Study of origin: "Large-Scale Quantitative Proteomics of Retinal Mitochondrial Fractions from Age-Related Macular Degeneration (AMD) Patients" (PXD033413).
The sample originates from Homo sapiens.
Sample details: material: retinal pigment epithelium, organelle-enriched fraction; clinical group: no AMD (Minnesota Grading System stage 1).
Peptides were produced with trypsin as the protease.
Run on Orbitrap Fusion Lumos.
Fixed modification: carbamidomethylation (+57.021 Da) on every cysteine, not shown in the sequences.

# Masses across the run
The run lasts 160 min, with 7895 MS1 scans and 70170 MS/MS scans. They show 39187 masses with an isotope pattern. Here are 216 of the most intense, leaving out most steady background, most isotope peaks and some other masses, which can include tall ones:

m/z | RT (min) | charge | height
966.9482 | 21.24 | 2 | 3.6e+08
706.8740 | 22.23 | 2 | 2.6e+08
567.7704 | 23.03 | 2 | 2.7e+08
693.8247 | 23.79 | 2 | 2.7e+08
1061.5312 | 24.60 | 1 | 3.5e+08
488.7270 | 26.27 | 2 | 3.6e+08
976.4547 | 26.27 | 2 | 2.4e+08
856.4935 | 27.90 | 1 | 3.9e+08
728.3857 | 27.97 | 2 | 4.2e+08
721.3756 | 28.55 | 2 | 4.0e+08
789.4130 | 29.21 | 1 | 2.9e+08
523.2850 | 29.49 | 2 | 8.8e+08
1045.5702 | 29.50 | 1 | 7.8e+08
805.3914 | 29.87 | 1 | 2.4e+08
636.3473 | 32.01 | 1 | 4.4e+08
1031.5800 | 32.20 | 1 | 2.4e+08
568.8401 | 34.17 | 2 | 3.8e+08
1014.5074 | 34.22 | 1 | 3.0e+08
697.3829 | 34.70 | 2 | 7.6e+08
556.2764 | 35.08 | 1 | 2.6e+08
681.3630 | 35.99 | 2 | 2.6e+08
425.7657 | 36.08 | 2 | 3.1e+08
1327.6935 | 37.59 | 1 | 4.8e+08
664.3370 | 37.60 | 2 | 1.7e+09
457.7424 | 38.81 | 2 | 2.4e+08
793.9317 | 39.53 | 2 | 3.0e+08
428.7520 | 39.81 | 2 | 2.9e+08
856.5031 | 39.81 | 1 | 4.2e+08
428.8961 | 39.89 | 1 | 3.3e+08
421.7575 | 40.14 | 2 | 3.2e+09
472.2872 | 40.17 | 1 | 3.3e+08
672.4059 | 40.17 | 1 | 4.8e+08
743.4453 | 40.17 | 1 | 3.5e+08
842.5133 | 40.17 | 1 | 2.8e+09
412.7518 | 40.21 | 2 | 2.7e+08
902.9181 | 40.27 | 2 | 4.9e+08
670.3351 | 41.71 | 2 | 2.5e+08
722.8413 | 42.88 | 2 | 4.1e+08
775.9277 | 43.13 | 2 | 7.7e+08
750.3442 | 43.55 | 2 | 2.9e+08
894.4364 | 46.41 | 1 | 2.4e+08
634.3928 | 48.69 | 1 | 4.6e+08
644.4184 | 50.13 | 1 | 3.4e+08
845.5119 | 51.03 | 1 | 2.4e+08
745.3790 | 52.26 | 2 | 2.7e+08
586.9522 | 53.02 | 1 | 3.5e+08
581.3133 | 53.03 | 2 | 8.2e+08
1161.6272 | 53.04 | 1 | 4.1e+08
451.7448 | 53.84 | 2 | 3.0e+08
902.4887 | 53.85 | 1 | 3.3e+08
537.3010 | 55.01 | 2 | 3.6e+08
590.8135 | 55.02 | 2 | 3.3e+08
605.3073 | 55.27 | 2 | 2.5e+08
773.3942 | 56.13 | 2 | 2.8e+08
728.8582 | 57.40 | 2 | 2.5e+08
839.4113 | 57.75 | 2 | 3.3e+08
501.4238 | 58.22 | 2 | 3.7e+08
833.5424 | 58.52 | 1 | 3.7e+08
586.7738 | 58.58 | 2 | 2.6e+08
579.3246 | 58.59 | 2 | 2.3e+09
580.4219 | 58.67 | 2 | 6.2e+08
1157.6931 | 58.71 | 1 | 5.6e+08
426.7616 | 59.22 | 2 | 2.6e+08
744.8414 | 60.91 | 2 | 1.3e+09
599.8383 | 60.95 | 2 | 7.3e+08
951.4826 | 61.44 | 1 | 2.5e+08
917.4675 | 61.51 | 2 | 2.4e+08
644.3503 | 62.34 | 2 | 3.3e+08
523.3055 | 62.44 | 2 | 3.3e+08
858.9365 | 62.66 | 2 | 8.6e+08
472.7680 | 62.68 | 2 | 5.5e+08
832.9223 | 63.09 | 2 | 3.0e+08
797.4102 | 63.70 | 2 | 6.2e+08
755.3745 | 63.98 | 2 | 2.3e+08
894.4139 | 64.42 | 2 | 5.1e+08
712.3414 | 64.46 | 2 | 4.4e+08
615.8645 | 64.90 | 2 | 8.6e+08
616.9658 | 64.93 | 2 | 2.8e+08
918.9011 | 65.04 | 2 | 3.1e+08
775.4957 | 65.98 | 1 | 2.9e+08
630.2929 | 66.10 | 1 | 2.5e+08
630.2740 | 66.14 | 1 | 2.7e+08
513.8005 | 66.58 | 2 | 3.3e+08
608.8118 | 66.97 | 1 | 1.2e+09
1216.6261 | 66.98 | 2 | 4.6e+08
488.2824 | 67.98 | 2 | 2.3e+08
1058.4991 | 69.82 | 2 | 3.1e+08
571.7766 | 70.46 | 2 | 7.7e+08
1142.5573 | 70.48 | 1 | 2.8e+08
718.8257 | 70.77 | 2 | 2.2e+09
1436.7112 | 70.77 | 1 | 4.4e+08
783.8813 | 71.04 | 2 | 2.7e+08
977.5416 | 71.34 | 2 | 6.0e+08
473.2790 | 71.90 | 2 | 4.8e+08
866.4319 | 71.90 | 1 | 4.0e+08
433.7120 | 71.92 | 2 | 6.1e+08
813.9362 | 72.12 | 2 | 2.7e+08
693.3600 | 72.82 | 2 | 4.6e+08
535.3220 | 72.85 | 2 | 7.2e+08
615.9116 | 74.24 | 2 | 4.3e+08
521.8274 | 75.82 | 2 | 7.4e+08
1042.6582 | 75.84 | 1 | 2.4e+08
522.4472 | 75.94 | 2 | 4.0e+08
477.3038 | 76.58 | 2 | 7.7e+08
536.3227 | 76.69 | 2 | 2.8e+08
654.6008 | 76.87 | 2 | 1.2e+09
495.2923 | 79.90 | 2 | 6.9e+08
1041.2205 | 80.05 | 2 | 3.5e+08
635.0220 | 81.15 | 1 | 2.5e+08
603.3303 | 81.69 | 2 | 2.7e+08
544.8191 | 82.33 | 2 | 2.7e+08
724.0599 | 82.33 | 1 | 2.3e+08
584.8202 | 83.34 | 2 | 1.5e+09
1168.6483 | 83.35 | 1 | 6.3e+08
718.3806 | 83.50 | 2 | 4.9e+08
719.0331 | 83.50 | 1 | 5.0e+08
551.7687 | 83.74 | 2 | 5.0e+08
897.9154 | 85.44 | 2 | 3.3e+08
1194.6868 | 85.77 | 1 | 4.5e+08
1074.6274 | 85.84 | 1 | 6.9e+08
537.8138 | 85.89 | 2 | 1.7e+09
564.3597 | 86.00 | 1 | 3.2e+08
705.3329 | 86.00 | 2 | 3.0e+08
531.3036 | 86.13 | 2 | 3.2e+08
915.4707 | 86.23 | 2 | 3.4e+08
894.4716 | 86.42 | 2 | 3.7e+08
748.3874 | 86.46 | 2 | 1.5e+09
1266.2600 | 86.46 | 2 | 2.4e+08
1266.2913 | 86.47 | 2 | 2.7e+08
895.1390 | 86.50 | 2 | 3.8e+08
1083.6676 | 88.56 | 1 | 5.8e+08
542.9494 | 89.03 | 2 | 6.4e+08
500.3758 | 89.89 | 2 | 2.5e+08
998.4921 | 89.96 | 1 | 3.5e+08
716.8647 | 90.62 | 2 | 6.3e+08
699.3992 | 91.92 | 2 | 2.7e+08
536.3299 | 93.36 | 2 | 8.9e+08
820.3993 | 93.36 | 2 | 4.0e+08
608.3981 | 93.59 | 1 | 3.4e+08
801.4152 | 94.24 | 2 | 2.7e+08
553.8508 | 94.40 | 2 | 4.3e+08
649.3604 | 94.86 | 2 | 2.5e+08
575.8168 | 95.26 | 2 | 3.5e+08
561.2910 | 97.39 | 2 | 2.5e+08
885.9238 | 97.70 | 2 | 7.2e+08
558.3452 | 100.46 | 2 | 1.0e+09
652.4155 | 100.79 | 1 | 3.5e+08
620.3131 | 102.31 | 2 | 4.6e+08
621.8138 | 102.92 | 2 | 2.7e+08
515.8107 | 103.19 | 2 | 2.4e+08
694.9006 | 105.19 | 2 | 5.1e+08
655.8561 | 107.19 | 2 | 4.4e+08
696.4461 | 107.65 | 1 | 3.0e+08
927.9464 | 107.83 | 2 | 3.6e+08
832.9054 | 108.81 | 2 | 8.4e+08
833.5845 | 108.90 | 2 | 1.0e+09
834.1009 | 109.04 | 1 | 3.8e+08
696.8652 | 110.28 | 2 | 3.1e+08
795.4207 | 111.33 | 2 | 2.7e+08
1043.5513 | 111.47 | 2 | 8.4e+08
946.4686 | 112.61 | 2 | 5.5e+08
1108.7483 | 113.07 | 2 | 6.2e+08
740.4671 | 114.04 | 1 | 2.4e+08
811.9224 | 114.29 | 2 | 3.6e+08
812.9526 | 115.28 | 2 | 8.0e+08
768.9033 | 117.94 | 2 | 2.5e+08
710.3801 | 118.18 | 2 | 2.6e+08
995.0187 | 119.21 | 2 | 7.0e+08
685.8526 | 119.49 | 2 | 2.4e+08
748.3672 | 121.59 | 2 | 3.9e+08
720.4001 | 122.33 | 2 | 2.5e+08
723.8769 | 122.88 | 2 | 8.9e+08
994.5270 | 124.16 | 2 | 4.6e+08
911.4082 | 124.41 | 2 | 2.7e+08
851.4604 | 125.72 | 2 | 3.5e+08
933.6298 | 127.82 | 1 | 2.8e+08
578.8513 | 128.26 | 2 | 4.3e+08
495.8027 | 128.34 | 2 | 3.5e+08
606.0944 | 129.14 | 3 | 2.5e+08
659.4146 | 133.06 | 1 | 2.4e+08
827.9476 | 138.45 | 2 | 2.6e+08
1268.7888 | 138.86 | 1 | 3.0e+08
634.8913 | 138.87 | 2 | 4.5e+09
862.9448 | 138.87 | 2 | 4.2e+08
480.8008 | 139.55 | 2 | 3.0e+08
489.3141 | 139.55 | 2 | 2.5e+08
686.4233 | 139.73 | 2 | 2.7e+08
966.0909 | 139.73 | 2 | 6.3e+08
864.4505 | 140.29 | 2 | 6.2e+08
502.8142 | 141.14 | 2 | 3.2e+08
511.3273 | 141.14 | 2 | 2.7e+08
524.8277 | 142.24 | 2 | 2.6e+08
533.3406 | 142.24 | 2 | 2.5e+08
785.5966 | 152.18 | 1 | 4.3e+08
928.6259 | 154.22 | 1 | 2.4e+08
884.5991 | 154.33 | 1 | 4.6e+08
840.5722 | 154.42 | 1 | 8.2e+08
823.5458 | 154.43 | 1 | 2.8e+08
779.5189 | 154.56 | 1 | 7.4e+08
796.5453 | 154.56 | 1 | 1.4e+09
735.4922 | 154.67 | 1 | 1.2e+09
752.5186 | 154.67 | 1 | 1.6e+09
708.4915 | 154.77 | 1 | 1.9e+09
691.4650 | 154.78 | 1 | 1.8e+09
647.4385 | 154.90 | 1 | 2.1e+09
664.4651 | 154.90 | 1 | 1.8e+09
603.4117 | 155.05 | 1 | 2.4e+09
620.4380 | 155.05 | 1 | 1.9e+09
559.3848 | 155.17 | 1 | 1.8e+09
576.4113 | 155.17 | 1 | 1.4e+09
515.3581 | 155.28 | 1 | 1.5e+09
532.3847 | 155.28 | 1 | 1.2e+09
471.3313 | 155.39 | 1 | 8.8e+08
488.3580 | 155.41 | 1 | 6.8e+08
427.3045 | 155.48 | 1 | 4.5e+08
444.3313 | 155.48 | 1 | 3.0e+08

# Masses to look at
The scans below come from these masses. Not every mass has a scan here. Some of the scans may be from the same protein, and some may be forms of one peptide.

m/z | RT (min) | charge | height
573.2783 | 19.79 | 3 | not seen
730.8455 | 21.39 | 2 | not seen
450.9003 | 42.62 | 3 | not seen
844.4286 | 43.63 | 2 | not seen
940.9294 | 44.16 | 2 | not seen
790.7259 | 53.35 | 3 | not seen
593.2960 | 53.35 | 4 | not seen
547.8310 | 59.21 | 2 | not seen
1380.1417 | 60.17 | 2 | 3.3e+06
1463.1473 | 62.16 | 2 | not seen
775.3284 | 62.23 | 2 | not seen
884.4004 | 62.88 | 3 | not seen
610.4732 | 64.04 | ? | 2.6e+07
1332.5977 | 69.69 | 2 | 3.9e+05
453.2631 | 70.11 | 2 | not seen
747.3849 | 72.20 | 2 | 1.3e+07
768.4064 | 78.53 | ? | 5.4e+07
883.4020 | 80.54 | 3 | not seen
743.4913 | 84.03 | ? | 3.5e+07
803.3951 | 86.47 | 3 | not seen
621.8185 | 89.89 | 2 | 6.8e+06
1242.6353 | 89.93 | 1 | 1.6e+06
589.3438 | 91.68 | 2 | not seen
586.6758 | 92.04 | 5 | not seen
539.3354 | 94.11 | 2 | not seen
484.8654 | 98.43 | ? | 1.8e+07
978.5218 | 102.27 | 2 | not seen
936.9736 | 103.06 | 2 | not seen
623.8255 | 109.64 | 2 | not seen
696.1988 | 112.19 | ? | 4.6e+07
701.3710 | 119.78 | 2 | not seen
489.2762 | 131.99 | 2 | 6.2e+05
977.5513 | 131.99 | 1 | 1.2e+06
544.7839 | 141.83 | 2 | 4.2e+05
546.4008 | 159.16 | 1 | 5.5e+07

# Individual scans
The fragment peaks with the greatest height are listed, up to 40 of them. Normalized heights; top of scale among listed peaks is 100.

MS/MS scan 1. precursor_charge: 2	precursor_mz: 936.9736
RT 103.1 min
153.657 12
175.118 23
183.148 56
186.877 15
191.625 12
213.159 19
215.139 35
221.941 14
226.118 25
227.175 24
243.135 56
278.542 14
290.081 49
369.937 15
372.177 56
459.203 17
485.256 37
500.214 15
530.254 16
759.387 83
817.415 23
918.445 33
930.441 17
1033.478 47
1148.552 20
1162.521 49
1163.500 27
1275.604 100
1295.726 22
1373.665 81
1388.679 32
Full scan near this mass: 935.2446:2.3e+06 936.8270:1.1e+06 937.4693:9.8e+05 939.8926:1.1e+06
Peptide call: LEELILEDTSLSPEER
ID confidence: 99%
Peaks accounted for:
175.118 → y1
215.139 → a2
227.175 → LI internal
243.135 → b2
372.177 → b3
485.256 → b4
530.254 → y4
817.415 → y7
918.445 → y8
1033.478 → y9
1162.521 → y10
1275.604 → y11
1388.679 → y12

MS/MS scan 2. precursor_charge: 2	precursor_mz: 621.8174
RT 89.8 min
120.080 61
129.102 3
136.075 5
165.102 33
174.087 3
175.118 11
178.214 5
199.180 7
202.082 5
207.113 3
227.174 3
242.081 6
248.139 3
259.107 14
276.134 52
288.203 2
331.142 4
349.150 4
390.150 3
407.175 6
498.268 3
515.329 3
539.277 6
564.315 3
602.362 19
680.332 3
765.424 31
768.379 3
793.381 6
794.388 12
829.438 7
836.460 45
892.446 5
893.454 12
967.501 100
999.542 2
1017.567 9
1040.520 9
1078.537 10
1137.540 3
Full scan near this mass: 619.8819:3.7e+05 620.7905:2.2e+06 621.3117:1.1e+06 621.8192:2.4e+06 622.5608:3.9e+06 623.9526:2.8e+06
Peptide call: FQMAYSNLLR
ID confidence: 99%
Peaks accounted for:
120.080 → F immonium
136.075 → Y immonium
174.087 → SN-CO internal
175.118 → y1
199.180 → LL-CO internal
202.082 → SN internal
227.174 → LL internal
248.139 → a2
259.107 → b2-NH3
276.134 → b2
288.203 → y2
331.142 → QMA internal
390.150 → b3-NH3
407.175 → b3
515.329 → y4
539.277 → y9-H2O^2+
602.362 → y5
765.424 → y6
836.460 → y7
967.501 → y8
1078.537 → y9-NH3

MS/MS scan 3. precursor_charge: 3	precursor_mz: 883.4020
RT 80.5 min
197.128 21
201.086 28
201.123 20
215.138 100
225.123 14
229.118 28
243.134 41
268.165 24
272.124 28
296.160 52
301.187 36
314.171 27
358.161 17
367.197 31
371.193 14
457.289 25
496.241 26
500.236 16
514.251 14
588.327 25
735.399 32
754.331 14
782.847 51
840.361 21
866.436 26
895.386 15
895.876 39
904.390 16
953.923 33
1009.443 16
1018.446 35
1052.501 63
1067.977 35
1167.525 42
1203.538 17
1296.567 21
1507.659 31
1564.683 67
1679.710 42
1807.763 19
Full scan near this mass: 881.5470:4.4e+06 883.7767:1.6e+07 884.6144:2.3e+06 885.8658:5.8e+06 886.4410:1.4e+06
Peptide call: ELAAEVEVQDGPNEDGEMFMRPGK
ID confidence: 99%
Peaks accounted for:
201.086 → AE internal
201.123 → EV-CO internal
215.138 → a2
225.123 → b2-H2O
229.118 → EV internal
243.134 → b2
272.124 → AAE internal
296.160 → b3-H2O
301.187 → y3
314.171 → b3
358.161 → EVE internal
367.197 → b4-H2O
371.193 → AAEV internal
457.289 → y4
496.241 → b5-H2O
514.251 → b5
588.327 → y5
735.399 → y6
754.331 → y13^2+
782.847 → y14^2+
840.361 → y15^2+
866.436 → y7
895.386 → y16-H2O^2+
895.876 → y16-NH3^2+
904.390 → y16^2+
953.923 → y17^2+
1009.443 → y18-H2O^2+
1018.446 → y18^2+
1052.501 → y9
1067.977 → y19^2+
1167.525 → y10
1203.538 → y22^2+
1296.567 → y11
1507.659 → y13
1564.683 → y14
1679.710 → y15
1807.763 → y16

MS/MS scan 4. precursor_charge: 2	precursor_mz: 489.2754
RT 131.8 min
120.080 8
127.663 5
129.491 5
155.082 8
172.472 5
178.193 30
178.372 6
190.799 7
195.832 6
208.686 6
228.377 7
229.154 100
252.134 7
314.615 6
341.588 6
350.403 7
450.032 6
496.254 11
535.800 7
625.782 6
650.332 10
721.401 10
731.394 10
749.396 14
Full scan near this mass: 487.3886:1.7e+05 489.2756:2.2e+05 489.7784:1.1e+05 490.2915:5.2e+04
Peptide call: GPPPFPGVPL
ID confidence: 99%
Peaks accounted for:
120.080 → F immonium
155.082 → b2
229.154 → y2
252.134 → b3
496.254 → b5
650.332 → b7
721.401 → a8
749.396 → b8

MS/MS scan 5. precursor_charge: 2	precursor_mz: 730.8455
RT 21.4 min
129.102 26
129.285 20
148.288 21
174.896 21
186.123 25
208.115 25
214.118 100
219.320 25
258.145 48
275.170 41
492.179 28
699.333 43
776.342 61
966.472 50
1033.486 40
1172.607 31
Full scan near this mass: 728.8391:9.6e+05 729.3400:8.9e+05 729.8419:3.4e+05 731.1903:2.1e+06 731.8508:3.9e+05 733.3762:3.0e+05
Peptide call: VNVDEKEEQDQK
ID confidence: 90%
Peaks accounted for:
129.102 → y1-H2O
186.123 → a2
214.118 → b2
258.145 → y2-NH3
275.170 → y2
776.342 → y6
1033.486 → y8

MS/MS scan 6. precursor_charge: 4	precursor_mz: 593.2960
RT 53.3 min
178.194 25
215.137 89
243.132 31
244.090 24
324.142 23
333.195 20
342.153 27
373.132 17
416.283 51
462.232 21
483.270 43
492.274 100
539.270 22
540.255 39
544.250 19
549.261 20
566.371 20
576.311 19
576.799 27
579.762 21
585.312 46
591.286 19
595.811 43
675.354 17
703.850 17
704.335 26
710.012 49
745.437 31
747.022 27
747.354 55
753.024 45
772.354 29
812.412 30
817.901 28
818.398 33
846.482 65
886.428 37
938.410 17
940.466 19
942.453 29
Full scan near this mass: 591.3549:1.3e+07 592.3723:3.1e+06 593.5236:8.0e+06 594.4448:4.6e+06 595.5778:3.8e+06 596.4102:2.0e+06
Peptide call: LEDQLHDLTDLHQHETANLK
ID confidence: 99%
Peaks accounted for:
215.137 → a2
243.132 → b2
373.132 → EDQ internal
462.232 → y8-NH3^2+
539.270 → y9^2+
591.286 → y15^3+
595.811 → y10^2+
675.354 → y6
703.850 → y12^2+
704.335 → b18^3+
710.012 → y18^3+
753.024 → y19^3+
812.412 → y7
817.901 → y14^2+
818.398 → y14^2+ 13C
886.428 → y15^2+
940.466 → y8

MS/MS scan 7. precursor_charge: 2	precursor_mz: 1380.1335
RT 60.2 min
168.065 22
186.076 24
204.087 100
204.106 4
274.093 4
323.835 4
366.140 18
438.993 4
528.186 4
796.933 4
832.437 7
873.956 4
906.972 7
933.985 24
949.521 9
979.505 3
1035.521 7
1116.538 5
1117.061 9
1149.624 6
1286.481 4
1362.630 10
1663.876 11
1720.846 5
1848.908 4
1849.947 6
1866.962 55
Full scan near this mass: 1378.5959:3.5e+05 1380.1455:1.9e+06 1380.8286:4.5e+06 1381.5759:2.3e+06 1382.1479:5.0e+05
Peptide call: no reliable match

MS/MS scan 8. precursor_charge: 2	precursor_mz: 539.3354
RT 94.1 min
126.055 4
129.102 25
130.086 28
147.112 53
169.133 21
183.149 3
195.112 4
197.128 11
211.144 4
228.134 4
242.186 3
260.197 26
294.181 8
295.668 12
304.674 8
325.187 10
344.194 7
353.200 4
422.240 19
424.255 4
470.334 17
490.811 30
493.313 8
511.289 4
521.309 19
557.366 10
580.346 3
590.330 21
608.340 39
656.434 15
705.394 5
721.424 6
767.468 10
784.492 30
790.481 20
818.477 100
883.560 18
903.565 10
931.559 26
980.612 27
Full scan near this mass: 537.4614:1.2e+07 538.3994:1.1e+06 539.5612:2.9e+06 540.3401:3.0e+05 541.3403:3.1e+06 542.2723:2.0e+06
Peptide call: PPVQVSPLIK
ID confidence: 99%
Peaks accounted for:
129.102 → y1-H2O
130.086 → y1-NH3
147.112 → y1
169.133 → PV-CO internal
183.149 → PL-CO internal
195.112 → b2
197.128 → PV internal
211.144 → PL internal
228.134 → VQ internal
242.186 → y2-H2O
260.197 → y2
294.181 → b3
325.187 → PVQ internal
422.240 → b4
424.255 → PVQV internal
470.334 → y4
490.811 → y9^2+
493.313 → a5
511.289 → PVQVS internal
521.309 → b5
557.366 → y5
580.346 → a6
590.330 → b6-H2O
608.340 → b6
656.434 → y6
705.394 → b7
767.468 → y7-NH3
784.492 → y7
790.481 → a8
818.477 → b8
883.560 → y8
903.565 → a9
931.559 → b9
980.612 → y9

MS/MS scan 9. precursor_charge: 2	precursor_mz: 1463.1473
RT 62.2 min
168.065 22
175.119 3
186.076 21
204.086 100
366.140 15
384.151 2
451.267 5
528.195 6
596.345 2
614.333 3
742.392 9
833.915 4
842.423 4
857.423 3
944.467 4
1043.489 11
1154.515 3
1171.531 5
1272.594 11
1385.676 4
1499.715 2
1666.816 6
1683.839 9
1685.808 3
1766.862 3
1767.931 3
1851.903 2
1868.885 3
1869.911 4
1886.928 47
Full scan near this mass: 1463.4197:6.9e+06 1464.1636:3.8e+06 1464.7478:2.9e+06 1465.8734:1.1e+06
Peptide call: LANLTQGEDQYYLR, glycosylated (about 1241 Da of glycan, composition uncertain)
ID confidence: 90%
Peaks accounted for:
168.065 → HexNAc-2H2O oxonium
175.119 → y1
186.076 → HexNAc-H2O oxonium
204.086 → HexNAc oxonium
366.140 → HexHexNAc oxonium
451.267 → y3
528.195 → Hex2HexNAc oxonium
614.333 → y4
742.392 → y5
842.423 → Y0^2+
857.423 → y6
1043.489 → y8
1154.515 → y9-NH3
1171.531 → y9
1272.594 → y10
1385.676 → y11
1499.715 → y12
1683.839 → Y0
1886.928 → Y1

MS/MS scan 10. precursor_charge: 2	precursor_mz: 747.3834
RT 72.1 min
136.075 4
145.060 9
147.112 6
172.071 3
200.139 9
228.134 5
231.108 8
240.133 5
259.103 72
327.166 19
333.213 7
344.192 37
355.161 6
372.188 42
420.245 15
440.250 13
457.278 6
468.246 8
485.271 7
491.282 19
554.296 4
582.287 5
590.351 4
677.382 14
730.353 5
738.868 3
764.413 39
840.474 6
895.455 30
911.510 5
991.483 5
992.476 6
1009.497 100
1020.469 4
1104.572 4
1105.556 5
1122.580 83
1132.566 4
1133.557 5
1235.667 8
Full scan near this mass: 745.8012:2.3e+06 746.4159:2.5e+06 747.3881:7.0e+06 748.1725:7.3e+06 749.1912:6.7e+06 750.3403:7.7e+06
Peptide call: SGNIINMSSVASSVK
ID confidence: 99%
Peaks accounted for:
145.060 → b2
147.112 → y1
172.071 → GN internal
200.139 → NI-CO internal
228.134 → NI internal
231.108 → a3
259.103 → b3
333.213 → y3
344.192 → a4
355.161 → b4-NH3
372.188 → b4
420.245 → y4
457.278 → a5
468.246 → b5-NH3
485.271 → b5
491.282 → y5
582.287 → b6-NH3
590.351 → y6
677.382 → y7
730.353 → b7
738.868 → precursor-NH3^2+
764.413 → y8
895.455 → y9
991.483 → y10-H2O
992.476 → y10-NH3
1009.497 → y10
1104.572 → y11-H2O
1105.556 → y11-NH3
1122.580 → y11
1235.667 → y12

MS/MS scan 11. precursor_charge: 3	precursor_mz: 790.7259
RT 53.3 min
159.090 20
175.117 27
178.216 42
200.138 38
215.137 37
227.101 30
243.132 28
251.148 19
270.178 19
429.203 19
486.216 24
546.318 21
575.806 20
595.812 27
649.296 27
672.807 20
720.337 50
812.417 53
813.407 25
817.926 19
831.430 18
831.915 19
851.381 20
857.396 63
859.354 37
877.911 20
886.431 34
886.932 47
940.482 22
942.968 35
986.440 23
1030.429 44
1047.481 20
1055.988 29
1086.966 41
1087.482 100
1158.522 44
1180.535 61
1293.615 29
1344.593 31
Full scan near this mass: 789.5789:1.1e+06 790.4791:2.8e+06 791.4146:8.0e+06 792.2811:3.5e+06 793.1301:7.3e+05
The same neutral mass as scan 6, in a different charge state and at about the same time. The peaks in common include scan 6's b2, y7, y8, y10^2+ and y15^2+.
Peptide call: LEDQLHDLTDLHQHETANLK
ID confidence: 99%
Peaks accounted for:
215.137 → a2
243.132 → b2
486.216 → b4
546.318 → y5
595.812 → y10^2+
812.417 → y7
851.381 → b7
877.911 → y15-NH3^2+
886.431 → y15^2+
886.932 → y15^2+ 13C
940.482 → y8
942.968 → y16^2+
1047.481 → b18-NH3^2+
1055.988 → b18^2+
1180.535 → b10
1293.615 → b11
Another precursor seems to contribute: AKLDNLDEEWATEHACQVSR [z=3] - y1 175.117, b2 200.138, y6 720.337, y7 857.396, y8 986.440, y9 1087.482, y10 1158.522, y11 1344.593

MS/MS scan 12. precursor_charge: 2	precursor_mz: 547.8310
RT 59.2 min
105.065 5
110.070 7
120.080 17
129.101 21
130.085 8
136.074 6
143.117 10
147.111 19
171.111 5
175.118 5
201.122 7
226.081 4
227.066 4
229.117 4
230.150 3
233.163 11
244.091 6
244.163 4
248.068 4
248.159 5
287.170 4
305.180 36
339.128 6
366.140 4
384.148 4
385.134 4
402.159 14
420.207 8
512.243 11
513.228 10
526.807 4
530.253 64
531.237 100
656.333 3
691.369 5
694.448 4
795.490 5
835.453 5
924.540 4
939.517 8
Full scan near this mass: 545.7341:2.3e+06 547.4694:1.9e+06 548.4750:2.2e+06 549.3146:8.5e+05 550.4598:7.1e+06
Peptide call: GLETHLIALK
ID confidence: 90%
Peaks accounted for:
110.070 → H immonium
129.101 → y1-H2O
130.085 → y1-NH3
143.117 → a2
147.111 → y1
171.111 → b2
694.448 → y6
795.490 → y7
835.453 → b8
924.540 → y8

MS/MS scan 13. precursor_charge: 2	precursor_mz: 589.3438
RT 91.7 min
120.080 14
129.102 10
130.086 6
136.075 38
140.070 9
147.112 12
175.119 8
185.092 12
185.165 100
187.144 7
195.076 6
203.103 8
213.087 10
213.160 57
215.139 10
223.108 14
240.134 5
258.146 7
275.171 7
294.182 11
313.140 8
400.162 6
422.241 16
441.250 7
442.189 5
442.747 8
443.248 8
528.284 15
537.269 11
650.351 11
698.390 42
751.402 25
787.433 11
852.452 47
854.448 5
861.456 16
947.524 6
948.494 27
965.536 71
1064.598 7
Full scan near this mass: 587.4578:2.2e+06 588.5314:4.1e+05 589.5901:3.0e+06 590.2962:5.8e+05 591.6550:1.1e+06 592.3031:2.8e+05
Peptide call: LVLTTLDFQK
ID confidence: 99%
Peaks accounted for:
120.080 → F immonium
129.102 → y1-H2O
130.086 → y1-NH3
147.112 → y1
185.092 → TT-H2O internal
185.165 → a2
187.144 → LT-CO internal
203.103 → TT internal
213.160 → b2
215.139 → LT internal
258.146 → y2-NH3
275.171 → y2
422.241 → y3
537.269 → y4
650.351 → y5
751.402 → y6
852.452 → y7
947.524 → y8-H2O
948.494 → y8-NH3
965.536 → y8
1064.598 → y9

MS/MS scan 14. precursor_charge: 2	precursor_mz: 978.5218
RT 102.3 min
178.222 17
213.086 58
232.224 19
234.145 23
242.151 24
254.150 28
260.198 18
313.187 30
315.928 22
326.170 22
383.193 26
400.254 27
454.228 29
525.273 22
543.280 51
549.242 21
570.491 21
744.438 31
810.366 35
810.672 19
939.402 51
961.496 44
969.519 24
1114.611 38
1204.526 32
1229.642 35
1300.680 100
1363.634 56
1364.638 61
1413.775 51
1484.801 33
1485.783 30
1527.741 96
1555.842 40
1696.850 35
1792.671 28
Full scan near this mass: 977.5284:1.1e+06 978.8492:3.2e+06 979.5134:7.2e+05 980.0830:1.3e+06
Peptide call: ASLEAAIADAEQRGELAIK
ID confidence: 90%
Peaks accounted for:
254.150 → b3-H2O
260.198 → y2
383.193 → b4-H2O
454.228 → b5-H2O
525.273 → b6-H2O
543.280 → b6
969.519 → precursor-H2O^2+
1114.611 → y10
1229.642 → y11
1300.680 → y12
1413.775 → y13
1484.801 → y14
1555.842 → y15
1696.850 → b17

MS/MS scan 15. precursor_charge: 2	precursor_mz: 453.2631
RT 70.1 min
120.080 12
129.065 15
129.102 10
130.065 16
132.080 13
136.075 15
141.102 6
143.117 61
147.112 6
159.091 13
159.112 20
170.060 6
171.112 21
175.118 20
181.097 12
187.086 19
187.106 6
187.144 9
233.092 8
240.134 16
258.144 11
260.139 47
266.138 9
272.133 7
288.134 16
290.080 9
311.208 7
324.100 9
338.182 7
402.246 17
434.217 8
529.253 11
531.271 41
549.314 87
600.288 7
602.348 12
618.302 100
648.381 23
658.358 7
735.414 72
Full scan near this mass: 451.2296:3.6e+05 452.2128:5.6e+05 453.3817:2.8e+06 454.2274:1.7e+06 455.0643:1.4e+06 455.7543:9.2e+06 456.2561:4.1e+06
Peptide call: GLSVFLNR
ID confidence: 99%
Peaks accounted for:
120.080 → F immonium
143.117 → a2
159.112 → SV-CO internal
171.112 → b2
175.118 → y1
187.106 → SV internal
240.134 → b3-H2O
258.144 → b3
272.133 → y2-NH3
402.246 → y3
549.314 → y4
648.381 → y5
735.414 → y6

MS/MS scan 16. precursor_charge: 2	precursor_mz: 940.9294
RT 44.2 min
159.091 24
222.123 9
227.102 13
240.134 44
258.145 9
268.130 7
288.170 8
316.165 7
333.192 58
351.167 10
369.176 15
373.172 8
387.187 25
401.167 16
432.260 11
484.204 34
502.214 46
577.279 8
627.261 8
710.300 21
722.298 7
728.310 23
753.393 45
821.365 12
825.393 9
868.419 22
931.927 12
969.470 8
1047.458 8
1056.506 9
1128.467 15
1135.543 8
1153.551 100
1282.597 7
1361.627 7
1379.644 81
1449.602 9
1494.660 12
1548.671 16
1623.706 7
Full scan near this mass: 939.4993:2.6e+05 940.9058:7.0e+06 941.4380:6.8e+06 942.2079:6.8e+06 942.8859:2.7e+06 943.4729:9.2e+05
Peptide call: EKEDPEPSTDGTYVWK
ID confidence: 99%
Peaks accounted for:
159.091 → W immonium
227.102 → PE internal
240.134 → b2-H2O
258.145 → b2
316.165 → y2-NH3
333.192 → y2
369.176 → b3-H2O
373.172 → KED internal
387.187 → b3
401.167 → PSTD internal
432.260 → y3
484.204 → b4-H2O
502.214 → b4
577.279 → y10^2+
627.261 → PEPSTD internal
710.300 → b6-H2O
728.310 → b6
753.393 → y6
868.419 → y7
931.927 → precursor-H2O^2+
969.470 → y8
1056.506 → y9
1128.467 → b10
1135.543 → y10-H2O
1153.551 → y10
1282.597 → y11
1361.627 → y12-H2O
1379.644 → y12
1449.602 → b13
1548.671 → b14
1623.706 → y14

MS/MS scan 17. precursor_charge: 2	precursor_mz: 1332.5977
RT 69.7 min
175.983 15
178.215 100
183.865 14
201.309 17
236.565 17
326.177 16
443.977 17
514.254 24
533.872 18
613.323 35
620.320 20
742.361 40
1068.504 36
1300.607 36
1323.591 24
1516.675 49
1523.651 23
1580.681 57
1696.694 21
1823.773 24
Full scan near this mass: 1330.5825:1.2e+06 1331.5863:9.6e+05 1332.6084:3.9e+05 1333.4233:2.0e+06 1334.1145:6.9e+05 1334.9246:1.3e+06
Peptide call: ELAAEVEVQDGPNEDGEMFM[Oxidation]RPGK
ID confidence: 45%
Next best: ELAAEVEVQDGPNEDGEM[Oxidation]FMRPGK (confidence 40%)
Peaks accounted for, taking the likeliest candidate:
514.254 → b5
613.323 → b6
742.361 → b7
1068.504 → y9
1300.607 → precursor-CH4SO^2+
1323.591 → precursor-H2O^2+
1523.651 → y13
1580.681 → y14
1823.773 → y16

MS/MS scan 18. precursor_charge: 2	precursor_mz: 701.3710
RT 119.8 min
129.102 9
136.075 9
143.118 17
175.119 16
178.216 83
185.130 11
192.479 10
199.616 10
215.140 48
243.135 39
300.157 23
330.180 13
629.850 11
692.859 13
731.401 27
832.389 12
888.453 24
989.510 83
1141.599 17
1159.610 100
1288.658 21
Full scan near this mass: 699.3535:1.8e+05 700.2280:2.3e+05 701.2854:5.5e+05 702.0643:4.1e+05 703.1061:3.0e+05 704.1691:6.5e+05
Peptide call: LEGLTD[Dehydrated]EINFLR
ID confidence: 65%
Next best: LEGLTDE[Dehydrated]INFLR (confidence 15%)
Peaks accounted for, taking the likeliest candidate:
175.119 → y1
215.140 → a2
243.135 → b2
300.157 → b3
692.859 → precursor-NH3^2+
888.453 → y7
989.510 → y8
1141.599 → y10-H2O
1159.610 → y10
1288.658 → y11

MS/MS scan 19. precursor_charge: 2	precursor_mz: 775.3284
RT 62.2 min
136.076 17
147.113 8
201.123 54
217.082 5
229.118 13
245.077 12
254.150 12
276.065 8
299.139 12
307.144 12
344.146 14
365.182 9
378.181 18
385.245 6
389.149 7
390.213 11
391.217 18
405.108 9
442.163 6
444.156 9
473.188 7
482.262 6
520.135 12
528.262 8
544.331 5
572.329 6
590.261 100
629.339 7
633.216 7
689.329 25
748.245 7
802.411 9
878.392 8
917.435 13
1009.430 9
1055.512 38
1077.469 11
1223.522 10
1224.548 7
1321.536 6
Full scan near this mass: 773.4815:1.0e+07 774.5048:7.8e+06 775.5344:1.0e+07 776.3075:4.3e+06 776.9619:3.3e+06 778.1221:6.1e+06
Peptide call: DIDECDIVPDACK
ID confidence: 99%
Peaks accounted for:
147.113 → y1
201.123 → a2
217.082 → DE-CO internal
229.118 → b2
245.077 → DE internal
276.065 → CD internal
307.144 → y2
344.146 → b3
378.181 → y3
389.149 → CDI internal
405.108 → DEC internal
444.156 → PDAC internal
473.188 → b4
520.135 → DECD internal
590.261 → y5
633.216 → b5
689.329 → y6
748.245 → b6
802.411 → y7
917.435 → y8
1077.469 → y9
1321.536 → y11

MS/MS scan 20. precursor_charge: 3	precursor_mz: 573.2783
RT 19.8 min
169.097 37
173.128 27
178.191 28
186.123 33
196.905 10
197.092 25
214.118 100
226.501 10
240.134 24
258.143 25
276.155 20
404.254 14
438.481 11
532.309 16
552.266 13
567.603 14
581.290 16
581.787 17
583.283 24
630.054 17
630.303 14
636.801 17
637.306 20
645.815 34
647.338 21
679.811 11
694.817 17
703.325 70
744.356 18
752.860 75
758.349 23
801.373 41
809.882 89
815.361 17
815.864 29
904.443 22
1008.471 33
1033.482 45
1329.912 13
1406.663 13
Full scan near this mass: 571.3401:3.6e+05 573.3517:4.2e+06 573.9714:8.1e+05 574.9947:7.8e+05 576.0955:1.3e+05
Against scan 5, this peptide measures about 257.14 Da heavier. Shared peaks include that scan's b2. Moved by the same mass: that scan's y2 to 532.309 (y4 here), y6 to 1033.482 (y8 here).
Peptide call: VNVDEKEEQDQKEK
ID confidence: 99%
Peaks accounted for:
186.123 → a2
197.092 → b2-NH3
214.118 → b2
258.143 → y2-H2O
276.155 → y2
404.254 → y3
532.309 → y4
567.603 → precursor-NH3^3+
581.290 → y9^2+
581.787 → y9^2+ 13C
630.303 → y5-NH3
636.801 → y10-H2O^2+
637.306 → y10-NH3^2+
645.815 → y10^2+
647.338 → y5
694.817 → y11-NH3^2+
703.325 → y11^2+
744.356 → y12-NH3^2+
752.860 → y12^2+
801.373 → y13-NH3^2+
809.882 → y13^2+
904.443 → y7
1033.482 → y8

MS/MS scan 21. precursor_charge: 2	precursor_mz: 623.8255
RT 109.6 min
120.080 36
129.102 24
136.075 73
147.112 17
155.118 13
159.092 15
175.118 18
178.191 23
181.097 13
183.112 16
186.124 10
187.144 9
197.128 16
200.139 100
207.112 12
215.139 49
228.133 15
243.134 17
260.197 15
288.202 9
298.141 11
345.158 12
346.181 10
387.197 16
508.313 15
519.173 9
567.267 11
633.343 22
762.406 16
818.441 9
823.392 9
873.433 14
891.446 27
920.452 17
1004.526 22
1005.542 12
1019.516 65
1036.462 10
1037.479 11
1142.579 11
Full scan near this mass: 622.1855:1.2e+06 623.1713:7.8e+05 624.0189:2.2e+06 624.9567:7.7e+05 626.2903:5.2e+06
Peptide call: NISNYFTFIK
ID confidence: 99%
Peaks accounted for:
120.080 → F immonium
129.102 → y1-H2O
136.075 → Y immonium
147.112 → y1
200.139 → a2
228.133 → b2
260.197 → y2
298.141 → b3-NH3
508.313 → y4
818.441 → y6
1019.516 → y8

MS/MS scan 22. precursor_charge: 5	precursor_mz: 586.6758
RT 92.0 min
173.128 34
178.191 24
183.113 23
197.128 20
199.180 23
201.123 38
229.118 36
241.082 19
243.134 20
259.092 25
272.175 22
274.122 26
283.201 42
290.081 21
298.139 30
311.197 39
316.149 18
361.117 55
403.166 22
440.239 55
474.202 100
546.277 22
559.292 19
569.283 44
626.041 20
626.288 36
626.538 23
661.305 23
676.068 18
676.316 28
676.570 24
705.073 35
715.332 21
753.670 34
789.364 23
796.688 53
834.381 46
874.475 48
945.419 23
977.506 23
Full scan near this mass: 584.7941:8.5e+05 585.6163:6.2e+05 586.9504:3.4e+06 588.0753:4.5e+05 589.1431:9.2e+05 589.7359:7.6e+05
Peptide call: IDSLLEN[Deamidated]DRQQTHMLDVMQDHFSR
ID confidence: 50%
Next best: IDSLLENDRQQ[Deamidated]THMLDVMQDHFSR (confidence 10%); IDSLLENDRQ[Deamidated]QTHMLDVMQDHFSR (confidence 10%)
Peaks accounted for, taking the likeliest candidate:
201.123 → a2
229.118 → b2
298.139 → b3-H2O
316.149 → b3
474.202 → DVMQ internal
546.277 → y4
661.305 → y5
715.332 → y17^3+
753.670 → y18^3+
789.364 → y6
796.688 → y19^3+
834.381 → y20^3+

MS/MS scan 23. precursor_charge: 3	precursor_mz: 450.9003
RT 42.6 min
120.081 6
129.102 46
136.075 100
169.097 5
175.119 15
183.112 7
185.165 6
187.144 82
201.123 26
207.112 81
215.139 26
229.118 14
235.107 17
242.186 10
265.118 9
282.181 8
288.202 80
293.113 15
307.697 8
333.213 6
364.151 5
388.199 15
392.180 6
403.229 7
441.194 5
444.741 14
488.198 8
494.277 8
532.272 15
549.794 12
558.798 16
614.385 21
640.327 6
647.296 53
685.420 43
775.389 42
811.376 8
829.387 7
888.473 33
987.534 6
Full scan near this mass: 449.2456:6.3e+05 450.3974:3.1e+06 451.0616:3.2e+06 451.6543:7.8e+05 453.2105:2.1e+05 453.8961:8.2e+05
Peptide call: AYEVLKDEDLR
ID confidence: 99%
Peaks accounted for:
136.075 → Y immonium
175.119 → y1
201.123 → EV-CO internal
207.112 → a2
229.118 → EV internal
235.107 → b2
242.186 → LK internal
265.118 → YE-CO internal
288.202 → y2
293.113 → YE internal
364.151 → b3
388.199 → y6^2+
392.180 → YEV internal
403.229 → y3
444.741 → y7^2+
488.198 → KDED internal
494.277 → y8^2+
532.272 → y4
549.794 → y9-H2O^2+
558.798 → y9^2+
640.327 → y10^2+
647.296 → y5
775.389 → y6
888.473 → y7
987.534 → y8

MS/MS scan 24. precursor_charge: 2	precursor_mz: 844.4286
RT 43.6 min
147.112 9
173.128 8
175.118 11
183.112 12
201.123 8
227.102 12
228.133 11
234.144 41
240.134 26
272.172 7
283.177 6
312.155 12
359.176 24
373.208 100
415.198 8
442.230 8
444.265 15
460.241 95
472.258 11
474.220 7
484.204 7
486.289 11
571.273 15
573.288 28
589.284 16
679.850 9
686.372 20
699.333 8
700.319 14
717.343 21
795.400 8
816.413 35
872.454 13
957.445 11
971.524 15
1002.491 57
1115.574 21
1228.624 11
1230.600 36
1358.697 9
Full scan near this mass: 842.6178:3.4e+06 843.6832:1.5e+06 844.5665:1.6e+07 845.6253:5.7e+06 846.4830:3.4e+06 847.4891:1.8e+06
Peptide call: VTEKDIWVQEPESK
ID confidence: 99%
Peaks accounted for:
147.112 → y1
173.128 → a2
183.112 → b2-H2O
201.123 → b2
227.102 → EP internal
228.133 → VQ internal
234.144 → y2
312.155 → b3-H2O
415.198 → DIW internal
442.230 → y4-H2O
460.241 → y4
474.220 → TEKD internal
484.204 → QEPE internal
571.273 → y5-H2O
573.288 → b5
589.284 → y5
679.850 → y11^2+
686.372 → b6
699.333 → y6-H2O
700.319 → y6-NH3
717.343 → y6
816.413 → y7
872.454 → b7
971.524 → b8
1002.491 → y8
1115.574 → y9
1228.624 → b10
1230.600 → y10
1358.697 → y11

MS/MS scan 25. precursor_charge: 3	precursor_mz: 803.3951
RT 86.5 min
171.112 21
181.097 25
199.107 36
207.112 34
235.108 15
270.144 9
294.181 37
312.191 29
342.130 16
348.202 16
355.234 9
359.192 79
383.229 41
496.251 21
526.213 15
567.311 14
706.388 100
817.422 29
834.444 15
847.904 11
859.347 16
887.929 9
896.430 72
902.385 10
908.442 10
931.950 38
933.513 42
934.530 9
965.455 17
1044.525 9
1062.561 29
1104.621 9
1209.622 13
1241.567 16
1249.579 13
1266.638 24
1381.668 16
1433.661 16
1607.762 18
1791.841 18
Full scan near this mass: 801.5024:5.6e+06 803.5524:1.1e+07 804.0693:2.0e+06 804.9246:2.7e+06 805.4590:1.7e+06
Peptide call: YAPTIAPSPEDGFEVQPLHPDK
ID confidence: 99%
Peaks accounted for:
171.112 → PT-CO internal
181.097 → PT-H2O internal
199.107 → PT internal
207.112 → a2
235.108 → b2
270.144 → APT internal
294.181 → PTI-H2O internal
312.191 → PTI internal
342.130 → PED internal
348.202 → PLH internal
359.192 → y3
383.229 → APTI internal
496.251 → y4
526.213 → PSPED internal
567.311 → PTIAPS internal
706.388 → y6
817.422 → y7-NH3
834.444 → y7
847.904 → y15^2+
896.430 → y16^2+
931.950 → y17^2+
933.513 → y8
1062.561 → y9
1209.622 → y10
1266.638 → y11
1381.668 → y12
1607.762 → y14
1791.841 → y16

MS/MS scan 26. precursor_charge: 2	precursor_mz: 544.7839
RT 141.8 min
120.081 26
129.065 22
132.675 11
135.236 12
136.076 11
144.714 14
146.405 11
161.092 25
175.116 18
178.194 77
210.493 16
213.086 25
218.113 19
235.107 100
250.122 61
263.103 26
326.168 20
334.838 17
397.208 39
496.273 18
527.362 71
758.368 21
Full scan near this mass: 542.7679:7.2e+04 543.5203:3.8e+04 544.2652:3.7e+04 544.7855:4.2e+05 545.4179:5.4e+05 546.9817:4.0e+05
Peptide call: DFPDLAVLGAA
ID confidence: 90%
Peaks accounted for:
120.081 → F immonium
161.092 → y2
218.113 → y3
235.107 → a2
263.103 → b2
397.208 → PDLA internal
496.273 → PDLAV internal
758.368 → b7

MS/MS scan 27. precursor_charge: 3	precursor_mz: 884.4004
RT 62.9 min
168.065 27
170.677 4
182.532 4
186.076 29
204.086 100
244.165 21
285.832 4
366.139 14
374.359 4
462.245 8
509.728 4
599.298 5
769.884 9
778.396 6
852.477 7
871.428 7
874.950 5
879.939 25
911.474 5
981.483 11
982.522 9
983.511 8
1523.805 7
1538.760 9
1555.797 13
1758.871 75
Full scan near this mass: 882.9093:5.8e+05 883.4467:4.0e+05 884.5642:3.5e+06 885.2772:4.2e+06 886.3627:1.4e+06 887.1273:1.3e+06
Peptide call: SAN[Glycan:HexNAc3Hex3]STLAQALHWTR
ID confidence: 90%
Peaks accounted for:
168.065 → HexNAc-2H2O oxonium
186.076 → HexNAc-H2O oxonium
204.086 → HexNAc oxonium
366.139 → HexHexNAc oxonium
462.245 → y3
599.298 → y4
778.396 → Y0^2+
879.939 → Y1^2+
911.474 → y7
981.483 → Y2^2+
982.522 → y8
1555.797 → Y0
1758.871 → Y1

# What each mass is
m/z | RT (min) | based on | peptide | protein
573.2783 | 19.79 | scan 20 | VNVDEKEEQDQKEK | NBEAL1
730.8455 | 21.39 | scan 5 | VNVDEKEEQDQK | NBEAL1
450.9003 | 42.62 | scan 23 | AYEVLKDEDLR | DNAJC10
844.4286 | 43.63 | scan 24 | VTEKDIWVQEPESK | MAOA
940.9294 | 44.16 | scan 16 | EKEDPEPSTDGTYVWK | PCYOX1
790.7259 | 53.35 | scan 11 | LEDQLHDLTDLHQHETANLK | TMCC3
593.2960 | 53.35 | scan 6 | LEDQLHDLTDLHQHETANLK | TMCC3
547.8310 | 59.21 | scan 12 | GLETHLIALK | NAA25
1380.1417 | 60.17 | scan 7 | unknown | -
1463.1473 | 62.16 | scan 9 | LANLTQGEDQYYLR with an N-glycan of about 1241 Da, composition not settled | CLU
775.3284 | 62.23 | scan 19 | DIDECDIVPDACK | EFEMP1
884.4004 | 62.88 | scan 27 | SAN[Glycan:HexNAc3Hex3]STLAQALHWTR | LMF2
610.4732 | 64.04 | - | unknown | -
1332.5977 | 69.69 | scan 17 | ELAAEVEVQDGPNEDGEMFM[Oxidation]RPGK (site uncertain) | CYC1
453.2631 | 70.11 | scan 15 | GLSVFLNR | GPNMB
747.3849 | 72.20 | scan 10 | SGNIINMSSVASSVK | BDH2
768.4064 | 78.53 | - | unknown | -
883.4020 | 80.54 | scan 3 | ELAAEVEVQDGPNEDGEMFMRPGK | CYC1
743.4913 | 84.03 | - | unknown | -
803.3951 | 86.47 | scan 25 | YAPTIAPSPEDGFEVQPLHPDK | SLC6A9
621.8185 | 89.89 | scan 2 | FQMAYSNLLR | SRP14
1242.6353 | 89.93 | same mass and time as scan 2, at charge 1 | FQMAYSNLLR | SRP14
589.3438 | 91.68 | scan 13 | LVLTTLDFQK | PEX1
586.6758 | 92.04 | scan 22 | IDSLLEN[Deamidated]DRQQTHMLDVMQDHFSR (uncertain) | CLU, if the peptide is right
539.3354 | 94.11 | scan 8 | PPVQVSPLIK | ATP5ME
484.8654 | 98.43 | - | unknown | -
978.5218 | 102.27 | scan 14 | ASLEAAIADAEQRGELAIK | KRT8 (or a close relative)
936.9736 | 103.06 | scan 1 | LEELILEDTSLSPEER | NAA25
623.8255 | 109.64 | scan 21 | NISNYFTFIK | NBEAL1
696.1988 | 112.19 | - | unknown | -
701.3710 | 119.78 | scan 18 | LEGLTD[Dehydrated]EINFLR (site uncertain) | KRT8 (or a close relative)
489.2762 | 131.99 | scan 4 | GPPPFPGVPL | MIA3
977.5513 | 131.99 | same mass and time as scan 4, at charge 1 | GPPPFPGVPL | MIA3
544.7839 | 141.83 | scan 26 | DFPDLAVLGAA | GGA2
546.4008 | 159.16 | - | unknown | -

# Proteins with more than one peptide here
- Scans 1 and 12: 2 peptides of N-alpha-acetyltransferase 25, NatB auxiliary subunit (NAA25, Q14CX7). These scans cover residues 910-935 of its 972 residues.
- Scans 5, 20 and 21: 3 peptides of Neurobeachin-like protein 1 (NBEAL1, Q6ZS30). These scans cover residues 1874-1887 and 2367-2376 of its 2694 residues.
- Scans 14 and 18: 2 peptides of Keratin, type II cytoskeletal 8 (KRT8, P05787). These scans cover residues 214-225 and 329-347 of its 483 residues.